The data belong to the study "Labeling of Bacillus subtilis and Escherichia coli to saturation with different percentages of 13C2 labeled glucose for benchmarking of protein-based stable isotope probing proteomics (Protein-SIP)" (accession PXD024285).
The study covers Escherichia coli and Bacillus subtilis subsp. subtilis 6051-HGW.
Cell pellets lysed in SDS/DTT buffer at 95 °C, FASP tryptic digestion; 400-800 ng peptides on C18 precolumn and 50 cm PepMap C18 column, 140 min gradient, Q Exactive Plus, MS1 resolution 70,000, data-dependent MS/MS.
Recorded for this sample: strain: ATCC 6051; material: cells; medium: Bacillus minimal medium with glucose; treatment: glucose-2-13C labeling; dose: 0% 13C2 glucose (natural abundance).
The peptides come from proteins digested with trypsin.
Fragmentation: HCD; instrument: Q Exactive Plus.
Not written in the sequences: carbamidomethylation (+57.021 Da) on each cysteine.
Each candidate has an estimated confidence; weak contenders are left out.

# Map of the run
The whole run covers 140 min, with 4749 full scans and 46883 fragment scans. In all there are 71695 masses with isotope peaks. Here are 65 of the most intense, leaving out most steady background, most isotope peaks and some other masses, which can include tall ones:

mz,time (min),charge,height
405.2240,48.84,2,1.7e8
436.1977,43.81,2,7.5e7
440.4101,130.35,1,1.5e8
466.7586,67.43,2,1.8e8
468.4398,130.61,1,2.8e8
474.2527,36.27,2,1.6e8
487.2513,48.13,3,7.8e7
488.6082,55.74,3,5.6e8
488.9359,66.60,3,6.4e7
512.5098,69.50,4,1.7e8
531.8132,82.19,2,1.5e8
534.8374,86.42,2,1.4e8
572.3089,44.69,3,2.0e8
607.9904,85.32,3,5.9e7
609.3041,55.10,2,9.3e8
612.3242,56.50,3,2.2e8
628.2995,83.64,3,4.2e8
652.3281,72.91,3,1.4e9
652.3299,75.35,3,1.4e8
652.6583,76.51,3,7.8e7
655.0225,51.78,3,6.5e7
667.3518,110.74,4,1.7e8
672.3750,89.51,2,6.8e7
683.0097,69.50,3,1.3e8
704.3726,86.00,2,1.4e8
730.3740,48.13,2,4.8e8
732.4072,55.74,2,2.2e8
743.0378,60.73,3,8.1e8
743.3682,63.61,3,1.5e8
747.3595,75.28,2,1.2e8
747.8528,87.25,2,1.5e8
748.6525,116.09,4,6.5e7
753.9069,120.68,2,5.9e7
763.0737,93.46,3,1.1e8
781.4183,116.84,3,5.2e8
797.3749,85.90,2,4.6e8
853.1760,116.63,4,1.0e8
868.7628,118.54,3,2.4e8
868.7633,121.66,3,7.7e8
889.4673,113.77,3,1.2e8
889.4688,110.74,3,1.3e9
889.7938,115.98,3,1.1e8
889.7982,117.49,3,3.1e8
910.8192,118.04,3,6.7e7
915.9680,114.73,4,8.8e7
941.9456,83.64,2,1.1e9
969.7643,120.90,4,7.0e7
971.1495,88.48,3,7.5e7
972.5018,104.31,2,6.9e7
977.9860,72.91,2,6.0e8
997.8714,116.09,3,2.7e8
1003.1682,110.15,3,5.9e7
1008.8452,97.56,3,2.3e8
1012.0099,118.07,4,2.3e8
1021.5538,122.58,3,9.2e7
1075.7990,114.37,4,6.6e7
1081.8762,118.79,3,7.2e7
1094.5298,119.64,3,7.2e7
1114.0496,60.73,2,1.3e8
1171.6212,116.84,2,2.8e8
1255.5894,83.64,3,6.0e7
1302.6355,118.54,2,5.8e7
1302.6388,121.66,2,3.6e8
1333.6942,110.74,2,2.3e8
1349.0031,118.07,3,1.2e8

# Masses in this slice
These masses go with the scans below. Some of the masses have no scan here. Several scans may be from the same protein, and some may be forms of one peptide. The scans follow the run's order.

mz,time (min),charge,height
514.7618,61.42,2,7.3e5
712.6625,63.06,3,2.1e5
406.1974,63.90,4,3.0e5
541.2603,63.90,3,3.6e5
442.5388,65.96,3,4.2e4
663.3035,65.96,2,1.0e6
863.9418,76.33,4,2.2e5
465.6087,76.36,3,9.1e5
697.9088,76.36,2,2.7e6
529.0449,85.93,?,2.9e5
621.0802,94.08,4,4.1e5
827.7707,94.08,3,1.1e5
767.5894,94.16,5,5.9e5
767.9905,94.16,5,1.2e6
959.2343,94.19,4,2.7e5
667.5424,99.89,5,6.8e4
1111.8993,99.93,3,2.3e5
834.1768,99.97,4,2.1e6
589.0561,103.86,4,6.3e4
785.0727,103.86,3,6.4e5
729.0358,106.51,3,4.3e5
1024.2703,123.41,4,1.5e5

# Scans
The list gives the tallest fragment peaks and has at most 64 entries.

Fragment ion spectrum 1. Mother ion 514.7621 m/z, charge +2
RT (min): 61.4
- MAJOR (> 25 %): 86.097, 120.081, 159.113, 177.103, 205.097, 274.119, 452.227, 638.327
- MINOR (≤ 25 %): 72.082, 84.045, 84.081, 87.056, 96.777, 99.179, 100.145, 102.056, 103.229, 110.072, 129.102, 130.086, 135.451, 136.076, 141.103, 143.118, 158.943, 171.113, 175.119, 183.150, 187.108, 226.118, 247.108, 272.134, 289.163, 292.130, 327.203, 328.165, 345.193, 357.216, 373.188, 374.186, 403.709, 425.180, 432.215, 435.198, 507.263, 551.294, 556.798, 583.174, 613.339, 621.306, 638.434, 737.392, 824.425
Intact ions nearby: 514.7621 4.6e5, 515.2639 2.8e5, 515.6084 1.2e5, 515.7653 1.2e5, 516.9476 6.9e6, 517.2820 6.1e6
Matched peaks:
y_1	175.119
y_2	289.163
y_3	452.227
y_4	551.294
y_5	638.327
y_6	737.392
y_7	824.425
b_2	205.097
b_3	292.130
y_2-NH3	272.134
y_3-NH3	435.198
y_5-NH3	621.306
y_7-H2O^2	403.709
b_3-H2O	274.119
b_4-H2O	373.188
a_2	177.103
internal SV-CO	159.113
internal SV	187.108
immonium V	72.082
immonium N	87.056
immonium F	120.081
immonium Y	136.076
Assignment: GFSVSVYNR - 99%
Protein: 6-phosphogluconate dehydrogenase, NADP(+)-dependent, decarboxylating (gndA, P80859)

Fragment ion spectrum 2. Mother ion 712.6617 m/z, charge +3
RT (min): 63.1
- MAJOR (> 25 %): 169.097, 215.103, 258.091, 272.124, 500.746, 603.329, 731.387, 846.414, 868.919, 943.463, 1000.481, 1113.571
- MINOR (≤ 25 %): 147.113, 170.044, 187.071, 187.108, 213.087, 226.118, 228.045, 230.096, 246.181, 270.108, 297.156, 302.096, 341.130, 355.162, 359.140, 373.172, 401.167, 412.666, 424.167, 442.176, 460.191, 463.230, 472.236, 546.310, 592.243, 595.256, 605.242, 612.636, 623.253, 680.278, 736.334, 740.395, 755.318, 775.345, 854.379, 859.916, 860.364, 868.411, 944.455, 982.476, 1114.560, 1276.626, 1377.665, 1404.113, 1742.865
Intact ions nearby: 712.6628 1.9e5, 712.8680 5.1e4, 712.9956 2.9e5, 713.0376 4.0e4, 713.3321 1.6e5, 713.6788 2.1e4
Matched peaks:
y_1	147.113
y_2	246.181
y_4	546.310
y_5	603.329
y_7	731.387
y_8	846.414
y_9	943.463
y_9^2	472.236
y_10	1000.481
y_10^2	500.746
y_11	1113.571
y_12	1276.626
y_13	1377.665
y_16^2	868.411
b_2	215.103
b_3	272.124
b_4	401.167
y_9-H2O^2	463.230
y_10-H2O	982.476
a_2	187.108
a_4	373.172
internal GE	187.071
internal PD	213.087
internal PC-CO	230.096
internal PC	258.091
internal GPD	270.108
internal DGE	302.096
internal PCT-H2O	341.130
internal PCT	359.140
internal PCTTY	623.253
internal PCTTYI	736.334
Assignment: VDGEPCTTYIGPDGAGHYVK - 99%
Protein: 6-phosphogluconate dehydrogenase, NADP(+)-dependent, decarboxylating (gndA, P80859)

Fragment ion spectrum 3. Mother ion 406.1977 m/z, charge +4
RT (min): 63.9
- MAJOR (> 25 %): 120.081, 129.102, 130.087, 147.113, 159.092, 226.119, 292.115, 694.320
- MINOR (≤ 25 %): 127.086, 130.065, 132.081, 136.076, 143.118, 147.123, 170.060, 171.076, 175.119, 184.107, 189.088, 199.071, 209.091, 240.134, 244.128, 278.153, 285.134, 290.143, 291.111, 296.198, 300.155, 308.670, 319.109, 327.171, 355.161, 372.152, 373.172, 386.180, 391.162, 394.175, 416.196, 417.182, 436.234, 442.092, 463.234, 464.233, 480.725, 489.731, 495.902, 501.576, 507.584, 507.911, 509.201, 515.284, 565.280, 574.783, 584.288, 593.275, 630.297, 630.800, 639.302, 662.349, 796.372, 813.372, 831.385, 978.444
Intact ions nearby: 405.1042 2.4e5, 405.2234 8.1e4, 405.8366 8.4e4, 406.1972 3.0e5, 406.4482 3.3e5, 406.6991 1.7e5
Matched peaks:
y_1	147.113
y_2	278.153
y_3	464.233
y_4	593.275
y_5	694.320
y_6	831.385
y_6^2	416.196
y_7	978.444
y_7^2	489.731
y_9^2	574.783
y_10^2	639.302
y_12^3	507.584
y_1-H2O	129.102
y_1-NH3	130.087
y_6-H2O	813.372
y_7-H2O^2	480.725
y_10-H2O^2	630.297
y_10-NH3^2	630.800
b_2-H2O	199.071
b_3-H2O	327.171
a_2	189.088
internal DK	244.128
internal FH	285.134
internal EGI	300.155
internal DKE-H2O	355.161
internal DKE	373.172
internal FHT	386.180
immonium F	120.081
immonium W	159.092
Assignment: TDKEGIFHTEWMK - 99%
Protein: 6-phosphogluconate dehydrogenase, NADP(+)-dependent, decarboxylating (gndA, P80859)

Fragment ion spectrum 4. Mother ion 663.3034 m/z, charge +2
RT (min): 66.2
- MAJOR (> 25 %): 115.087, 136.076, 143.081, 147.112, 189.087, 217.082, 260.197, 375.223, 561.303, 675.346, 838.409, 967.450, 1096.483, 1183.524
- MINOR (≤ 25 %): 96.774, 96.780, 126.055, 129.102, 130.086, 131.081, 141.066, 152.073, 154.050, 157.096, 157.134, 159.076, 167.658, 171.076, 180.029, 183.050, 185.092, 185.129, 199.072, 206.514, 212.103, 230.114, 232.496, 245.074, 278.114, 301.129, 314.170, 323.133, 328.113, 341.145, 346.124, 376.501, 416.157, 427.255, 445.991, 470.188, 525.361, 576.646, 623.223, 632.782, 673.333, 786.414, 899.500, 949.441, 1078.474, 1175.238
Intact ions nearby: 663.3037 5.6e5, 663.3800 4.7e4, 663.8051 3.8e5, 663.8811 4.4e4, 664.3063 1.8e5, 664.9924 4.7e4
Matched peaks:
y_1	147.112
y_2	260.197
y_3	375.223
y_4	561.303
y_5	675.346
y_6	838.409
y_7	967.450
y_8	1096.483
y_9	1183.524
b_2	143.081
b_3	230.114
y_1-H2O	129.102
y_1-NH3	130.086
y_7-H2O	949.441
y_8-H2O	1078.474
b_3-H2O	212.103
b_4-H2O	341.145
b_5-H2O	470.188
a_2	115.087
internal AS-CO	131.081
internal AS-H2O	141.066
internal AS	159.076
internal SE-CO	189.087
internal SE-H2O	199.072
internal SE	217.082
internal YN	278.114
internal NW	301.129
internal SEE-H2O	328.113
internal SEE	346.124
internal NWD	416.157
immonium Y	136.076
Assignment: AASEEYNWDLK - 99%
Protein: 6-phosphogluconate dehydrogenase, NADP(+)-dependent, decarboxylating (gndA, P80859)

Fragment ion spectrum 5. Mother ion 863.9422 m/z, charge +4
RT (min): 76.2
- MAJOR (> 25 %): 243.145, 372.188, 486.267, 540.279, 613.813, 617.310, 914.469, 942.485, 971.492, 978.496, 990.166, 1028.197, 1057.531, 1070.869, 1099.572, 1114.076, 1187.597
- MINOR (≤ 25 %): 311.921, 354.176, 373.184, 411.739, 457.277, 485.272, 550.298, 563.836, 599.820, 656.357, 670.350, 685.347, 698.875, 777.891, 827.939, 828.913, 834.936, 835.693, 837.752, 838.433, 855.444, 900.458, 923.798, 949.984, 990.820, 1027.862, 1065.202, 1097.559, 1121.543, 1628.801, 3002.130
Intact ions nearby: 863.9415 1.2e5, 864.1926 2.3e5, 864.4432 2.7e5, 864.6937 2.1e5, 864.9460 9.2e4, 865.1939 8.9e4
Matched peaks:
y_5	486.267
y_6	617.310
y_9	914.469
y_10	971.492
y_11	1099.572
y_11^2	550.298
y_19^2	900.458
y_20^2	949.984
y_21^2	978.496
y_23^2	1057.531
y_24^2	1114.076
y_25^2	1187.597
y_26^3	837.752
y_31^3	990.166
y_32^3	1027.862
y_33^3	1070.869
b_2	243.145
b_3	372.188
b_4	485.272
b_6	685.347
b_9	942.485
b_10^2	540.279
b_11^2	613.813
b_12^2	670.350
b_13^2	698.875
b_15^2	777.891
b_3-H2O	354.176
a_4	457.277
Assignment: NKELAESGIHFIGTGVSGGEEGALKGPSIMPGGQK - 99%
Protein: 6-phosphogluconate dehydrogenase, NADP(+)-dependent, decarboxylating (gndA, P80859)

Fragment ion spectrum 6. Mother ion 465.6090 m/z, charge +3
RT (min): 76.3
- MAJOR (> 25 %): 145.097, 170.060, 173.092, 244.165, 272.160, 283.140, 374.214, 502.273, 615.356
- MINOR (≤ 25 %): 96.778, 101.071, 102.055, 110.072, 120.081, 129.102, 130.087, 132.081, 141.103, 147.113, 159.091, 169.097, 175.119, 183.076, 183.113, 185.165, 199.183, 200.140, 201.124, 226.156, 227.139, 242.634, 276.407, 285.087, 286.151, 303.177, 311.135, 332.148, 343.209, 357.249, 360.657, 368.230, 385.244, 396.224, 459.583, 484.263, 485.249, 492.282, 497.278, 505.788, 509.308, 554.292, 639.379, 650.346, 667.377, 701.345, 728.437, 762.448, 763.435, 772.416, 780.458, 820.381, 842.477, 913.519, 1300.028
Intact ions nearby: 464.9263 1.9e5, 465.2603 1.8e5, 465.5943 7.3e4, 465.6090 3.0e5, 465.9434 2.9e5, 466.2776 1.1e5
Matched peaks:
y_1	175.119
y_2	303.177
y_3	374.214
y_4	502.273
y_5	615.356
y_6	728.437
y_7	842.477
y_8	913.519
y_9^2	505.788
b_2	173.092
b_3	272.160
b_4	385.244
b_7	667.377
b_8	780.458
y_2-NH3	286.151
y_4-H2O	484.263
y_4-NH3	485.249
y_9-NH3^2	497.278
b_7-NH3	650.346
b_8-H2O	762.448
b_8-NH3	763.435
a_2	145.097
a_3	244.165
a_4	357.249
a_7	639.379
internal PA-CO	141.103
internal PA	169.097
internal PAN	283.140
internal LPAN	396.224
internal PANLI	509.308
immonium Q	101.071
Assignment: TAVLPANLIQAQR - 99%
Protein: 6-phosphogluconate dehydrogenase, NADP(+)-dependent, decarboxylating (gndA, P80859)

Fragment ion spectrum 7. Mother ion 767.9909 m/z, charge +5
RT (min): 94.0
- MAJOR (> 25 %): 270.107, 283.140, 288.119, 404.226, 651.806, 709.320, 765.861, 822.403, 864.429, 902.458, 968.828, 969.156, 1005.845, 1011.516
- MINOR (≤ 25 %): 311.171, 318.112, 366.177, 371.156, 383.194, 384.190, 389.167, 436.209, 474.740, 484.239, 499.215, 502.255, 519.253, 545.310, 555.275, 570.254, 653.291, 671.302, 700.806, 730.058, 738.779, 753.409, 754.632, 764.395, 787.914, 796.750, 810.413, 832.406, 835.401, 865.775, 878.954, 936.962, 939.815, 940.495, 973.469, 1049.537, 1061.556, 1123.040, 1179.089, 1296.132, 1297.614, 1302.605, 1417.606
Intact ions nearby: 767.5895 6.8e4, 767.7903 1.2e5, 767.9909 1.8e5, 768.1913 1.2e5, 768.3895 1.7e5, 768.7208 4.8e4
Matched peaks:
y_3	404.226
y_4	519.253
y_6	810.413
y_7	973.469
y_11	1302.605
y_11^2	651.806
y_12^2	709.320
y_13^2	765.861
y_14^2	822.403
y_15^2	878.954
y_20^2	1179.089
y_22^2	1296.132
y_22^3	864.429
y_24^3	939.815
y_25^3	968.828
y_26^3	1011.516
y_12-NH3^2	700.806
b_4-H2O	283.140
b_5-H2O	384.190
b_6-H2O	499.215
b_7-H2O	570.254
b_8-H2O	671.302
internal ATD-H2O	270.107
internal ATD	288.119
internal TATD	389.167
y_25^3 13C	969.156
Assignment: AGTATDATIQSLLPHLEKDDILIDGGNTYYKDTQR as its M+2 isotope - 90%
Protein: 6-phosphogluconate dehydrogenase, NADP(+)-dependent, decarboxylating (gndA, P80859)

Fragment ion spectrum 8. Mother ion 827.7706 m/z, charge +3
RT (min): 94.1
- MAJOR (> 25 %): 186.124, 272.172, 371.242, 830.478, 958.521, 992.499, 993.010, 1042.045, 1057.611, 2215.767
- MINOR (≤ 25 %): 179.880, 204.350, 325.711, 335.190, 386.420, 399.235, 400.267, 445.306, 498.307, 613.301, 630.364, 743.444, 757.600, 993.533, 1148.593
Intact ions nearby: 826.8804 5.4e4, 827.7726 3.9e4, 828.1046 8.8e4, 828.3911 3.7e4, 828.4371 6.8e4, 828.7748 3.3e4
Matched peaks:
y_3	400.267
y_5	630.364
y_6	743.444
y_7	830.478
y_8	958.521
y_9	1057.611
y_17^2	992.499
y_18^2	1042.045
b_2	186.124
b_4	399.235
b_5	498.307
b_11	1148.593
a_3	272.172
a_4	371.242
Assignment: GKNVVGTYSIEEFVQSLETPRK - 90%
Protein: 6-phosphogluconate dehydrogenase, NADP(+)-dependent, decarboxylating (gndA, P80859)

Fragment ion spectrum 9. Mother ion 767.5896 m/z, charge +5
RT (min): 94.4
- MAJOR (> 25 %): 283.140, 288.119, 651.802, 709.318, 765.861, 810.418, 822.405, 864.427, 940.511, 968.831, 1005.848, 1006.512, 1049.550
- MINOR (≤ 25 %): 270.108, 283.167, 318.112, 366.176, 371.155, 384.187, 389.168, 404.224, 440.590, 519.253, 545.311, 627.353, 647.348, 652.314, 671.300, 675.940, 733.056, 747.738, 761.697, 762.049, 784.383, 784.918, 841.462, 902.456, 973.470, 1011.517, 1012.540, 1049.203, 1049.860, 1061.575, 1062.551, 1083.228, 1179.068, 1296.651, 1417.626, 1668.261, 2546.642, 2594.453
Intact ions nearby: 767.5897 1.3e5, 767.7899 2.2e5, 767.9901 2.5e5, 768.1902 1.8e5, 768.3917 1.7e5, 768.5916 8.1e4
Matched peaks:
y_3	404.224
y_4	519.253
y_5	647.348
y_6	810.418
y_7	973.470
y_11^2	651.802
y_12	1417.626
y_12^2	709.318
y_13^2	765.861
y_14^2	822.405
y_20^2	1179.068
y_22^3	864.427
y_25^3	968.831
y_26^3	1011.517
y_27^3	1049.203
b_4-H2O	283.140
b_5-H2O	384.187
b_8-H2O	671.300
b_9-H2O	784.383
internal ATD-H2O	270.108
internal ATD	288.119
internal TATD	389.168
Assignment: AGTATDATIQSLLPHLEKDDILIDGGNTYYKDTQR - 90%
Protein: 6-phosphogluconate dehydrogenase, NADP(+)-dependent, decarboxylating (gndA, P80859)

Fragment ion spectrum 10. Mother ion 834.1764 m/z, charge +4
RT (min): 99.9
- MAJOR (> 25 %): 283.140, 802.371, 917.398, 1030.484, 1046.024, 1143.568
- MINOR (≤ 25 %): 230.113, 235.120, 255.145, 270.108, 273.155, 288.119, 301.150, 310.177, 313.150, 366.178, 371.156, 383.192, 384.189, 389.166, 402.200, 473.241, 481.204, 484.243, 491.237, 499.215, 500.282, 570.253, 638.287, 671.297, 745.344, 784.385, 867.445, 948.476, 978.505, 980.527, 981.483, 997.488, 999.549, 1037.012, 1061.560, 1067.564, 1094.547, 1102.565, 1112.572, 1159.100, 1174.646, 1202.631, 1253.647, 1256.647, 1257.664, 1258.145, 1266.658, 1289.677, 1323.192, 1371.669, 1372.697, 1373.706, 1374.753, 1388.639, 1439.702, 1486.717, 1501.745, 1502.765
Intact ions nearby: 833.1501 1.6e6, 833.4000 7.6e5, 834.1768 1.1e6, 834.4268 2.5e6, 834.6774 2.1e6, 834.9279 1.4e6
Compared with scan 9, the neutral mass is about 500.24 Da lighter. Moved by the same mass: scan 9's y_6 to 310.177 (y_2 here), y_7 to 473.241 (y_3 here), y_12 to 917.398 (y_8 here).
Matched peaks:
y_2	310.177
y_3	473.241
y_6	745.344
y_7	802.371
y_8	917.398
y_9	1030.484
y_10	1143.568
y_11	1256.647
y_12	1371.669
y_13	1486.717
y_17^2	997.488
y_18^2	1046.024
y_19^2	1102.565
y_20^2	1159.100
y_21^2	1202.631
y_23^2	1323.192
y_24^2	1373.706
b_3	230.113
b_4	301.150
b_5	402.200
b_24^2	1266.658
y_18-H2O^2	1037.012
b_4-H2O	283.140
b_5-H2O	384.189
b_6-H2O	499.215
b_7-H2O	570.253
b_8-H2O	671.297
b_9-H2O	784.385
b_12-H2O	1112.572
b_24-H2O^2	1257.664
b_24-NH3^2	1258.145
a_4	273.155
internal PH	235.120
internal ATD-H2O	270.108
internal ATD	288.119
internal TATD	389.166
Assignment: AGTATDATIQSLLPHLEKDDILIDGGNTYYK - 99%
Protein: 6-phosphogluconate dehydrogenase, NADP(+)-dependent, decarboxylating (gndA, P80859)

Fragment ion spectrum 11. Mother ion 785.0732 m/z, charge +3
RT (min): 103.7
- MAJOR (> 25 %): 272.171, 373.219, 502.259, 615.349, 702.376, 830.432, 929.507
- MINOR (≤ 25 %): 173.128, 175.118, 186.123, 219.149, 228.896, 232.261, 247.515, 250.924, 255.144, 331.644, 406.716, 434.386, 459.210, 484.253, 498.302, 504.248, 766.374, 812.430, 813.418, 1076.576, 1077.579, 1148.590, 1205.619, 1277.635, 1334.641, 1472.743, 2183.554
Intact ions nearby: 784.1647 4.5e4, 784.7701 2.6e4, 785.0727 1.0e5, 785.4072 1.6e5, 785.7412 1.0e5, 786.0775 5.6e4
Against scan 8, this peptide measures about 128.09 Da lighter. Recurring here: scan 8's b_2, b_5 and b_11. Moved by the same mass: scan 8's y_3 to 272.171 (y_2 here), y_5 to 502.259 (y_4 here), y_6 to 615.349 (y_5 here), y_7 to 702.376 (y_6 here), y_8 to 830.432 (y_7 here).
Matched peaks:
y_1	175.118
y_2	272.171
y_3	373.219
y_4	502.259
y_5	615.349
y_6	702.376
y_7	830.432
y_8	929.507
y_9	1076.576
y_10	1205.619
y_11	1334.641
b_2	186.123
b_5	498.302
b_11	1148.590
b_12	1277.635
y_2-NH3	255.144
y_4-H2O	484.253
y_7-H2O	812.430
y_7-NH3	813.418
y_7-H2O^2	406.716
internal SIEE	459.210
y_9 13C	1077.579
Assignment: GKNVVGTYSIEEFVQSLETPR - 99%
Protein: 6-phosphogluconate dehydrogenase, NADP(+)-dependent, decarboxylating (gndA, P80859)

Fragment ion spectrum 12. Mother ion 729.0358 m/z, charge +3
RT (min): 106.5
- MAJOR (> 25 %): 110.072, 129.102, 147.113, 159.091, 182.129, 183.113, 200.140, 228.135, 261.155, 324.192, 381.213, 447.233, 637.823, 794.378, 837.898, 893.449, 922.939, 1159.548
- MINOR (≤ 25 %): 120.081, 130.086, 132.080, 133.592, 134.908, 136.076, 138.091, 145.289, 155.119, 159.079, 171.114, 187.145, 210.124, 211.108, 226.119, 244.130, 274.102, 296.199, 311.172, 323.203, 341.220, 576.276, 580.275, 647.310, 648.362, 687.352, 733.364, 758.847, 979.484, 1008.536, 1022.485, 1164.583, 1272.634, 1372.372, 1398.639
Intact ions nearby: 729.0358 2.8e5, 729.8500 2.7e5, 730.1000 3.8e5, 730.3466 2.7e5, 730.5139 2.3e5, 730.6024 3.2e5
Matched peaks:
y_1	147.113
y_2	261.155
y_3	447.233
y_4	576.276
y_5	647.310
y_6	794.378
y_7	893.449
y_8	1022.485
y_9	1159.548
y_9^2	580.275
y_10	1272.634
y_12^2	758.847
y_14^2	837.898
y_16^2	922.939
y_17^2	979.484
b_2	228.135
b_3	341.220
y_1-H2O	129.102
y_1-NH3	130.086
y_2-NH3	244.130
b_2-H2O	210.124
b_2-NH3	211.108
b_3-H2O	323.203
b_3-NH3	324.192
b_4-NH3	381.213
b_10-H2O	1008.536
b_12-H2O^2	637.823
b_13-H2O^2	687.352
a_2	200.140
internal LG	171.114
internal SAD	274.102
immonium H	110.072
immonium F	120.081
immonium W	159.091
Assignment: QVLGLSADELHEVFAEWNK - 99%
Protein: 6-phosphogluconate dehydrogenase, NADP(+)-dependent, decarboxylating (gndA, P80859)

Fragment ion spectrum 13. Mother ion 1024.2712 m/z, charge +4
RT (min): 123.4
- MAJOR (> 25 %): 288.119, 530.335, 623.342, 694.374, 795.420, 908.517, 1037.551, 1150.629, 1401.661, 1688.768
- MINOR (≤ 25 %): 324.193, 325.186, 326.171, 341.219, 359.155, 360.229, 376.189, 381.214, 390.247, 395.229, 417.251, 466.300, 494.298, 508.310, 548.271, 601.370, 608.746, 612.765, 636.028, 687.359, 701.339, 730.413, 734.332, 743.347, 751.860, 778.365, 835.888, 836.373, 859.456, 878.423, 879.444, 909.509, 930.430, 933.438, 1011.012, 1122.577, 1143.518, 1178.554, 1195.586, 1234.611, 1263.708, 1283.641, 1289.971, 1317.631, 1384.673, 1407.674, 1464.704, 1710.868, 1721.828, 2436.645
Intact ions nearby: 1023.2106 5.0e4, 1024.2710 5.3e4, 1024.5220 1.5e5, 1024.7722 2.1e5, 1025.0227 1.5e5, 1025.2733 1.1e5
Matched peaks:
y_3	395.229
y_4	508.310
y_5	623.342
y_6	694.374
y_7	795.420
y_8	908.517
y_9	1037.551
y_10	1150.629
y_11	1263.708
b_3	341.219
y_21-NH3^2	1234.611
b_3-NH3	324.193
b_4-NH3	381.214
b_5-NH3	494.298
b_13-H2O^2	687.359
b_16-NH3	1721.828
b_18-H2O^2	1011.012
b_25-NH3^2	1407.674
internal TAD	288.119
internal EVF	376.189
Assignment: QVLGLSADELHEVFAEWNKGELDSYLIEITADIFTK - 90%
Protein: 6-phosphogluconate dehydrogenase, NADP(+)-dependent, decarboxylating (gndA, P80859)

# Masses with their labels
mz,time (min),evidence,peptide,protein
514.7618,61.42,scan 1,GFSVSVYNR,gndA
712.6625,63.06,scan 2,VDGEPCTTYIGPDGAGHYVK,gndA
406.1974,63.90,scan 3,TDKEGIFHTEWMK,gndA
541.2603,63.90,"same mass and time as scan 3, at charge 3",TDKEGIFHTEWMK,gndA
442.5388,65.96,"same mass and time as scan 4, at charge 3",AASEEYNWDLK,gndA
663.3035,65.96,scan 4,AASEEYNWDLK,gndA
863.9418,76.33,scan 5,NKELAESGIHFIGTGVSGGEEGALKGPSIMPGGQK,gndA
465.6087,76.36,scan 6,TAVLPANLIQAQR,gndA
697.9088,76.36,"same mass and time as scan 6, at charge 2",TAVLPANLIQAQR,gndA
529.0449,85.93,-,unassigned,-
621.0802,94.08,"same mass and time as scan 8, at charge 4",GKNVVGTYSIEEFVQSLETPRK,gndA
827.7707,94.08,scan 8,GKNVVGTYSIEEFVQSLETPRK,gndA
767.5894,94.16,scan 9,AGTATDATIQSLLPHLEKDDILIDGGNTYYKDTQR,gndA
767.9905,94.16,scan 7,AGTATDATIQSLLPHLEKDDILIDGGNTYYKDTQR as its M+2 isotope,gndA
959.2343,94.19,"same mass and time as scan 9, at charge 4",AGTATDATIQSLLPHLEKDDILIDGGNTYYKDTQR,gndA
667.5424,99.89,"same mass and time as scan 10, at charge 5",AGTATDATIQSLLPHLEKDDILIDGGNTYYK,gndA
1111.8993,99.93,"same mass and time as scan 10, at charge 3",AGTATDATIQSLLPHLEKDDILIDGGNTYYK,gndA
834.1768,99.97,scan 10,AGTATDATIQSLLPHLEKDDILIDGGNTYYK,gndA
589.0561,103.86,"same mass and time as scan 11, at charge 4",GKNVVGTYSIEEFVQSLETPR,gndA
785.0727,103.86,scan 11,GKNVVGTYSIEEFVQSLETPR,gndA
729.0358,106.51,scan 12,QVLGLSADELHEVFAEWNK,gndA
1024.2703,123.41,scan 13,QVLGLSADELHEVFAEWNKGELDSYLIEITADIFTK,gndA

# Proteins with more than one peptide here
- Scans 1, 2, 3, 4, 5, 6, 7, 8, 9, 10, 11, 12 and 13: 12 peptides of 6-phosphogluconate dehydrogenase, NADP(+)-dependent, decarboxylating (gndA, P80859). These scans cover residues 26-34, 48-69, 76-110, 112-146, 163-182, 205-240, 343-353, 434-446 and 457-469 of its 469 residues.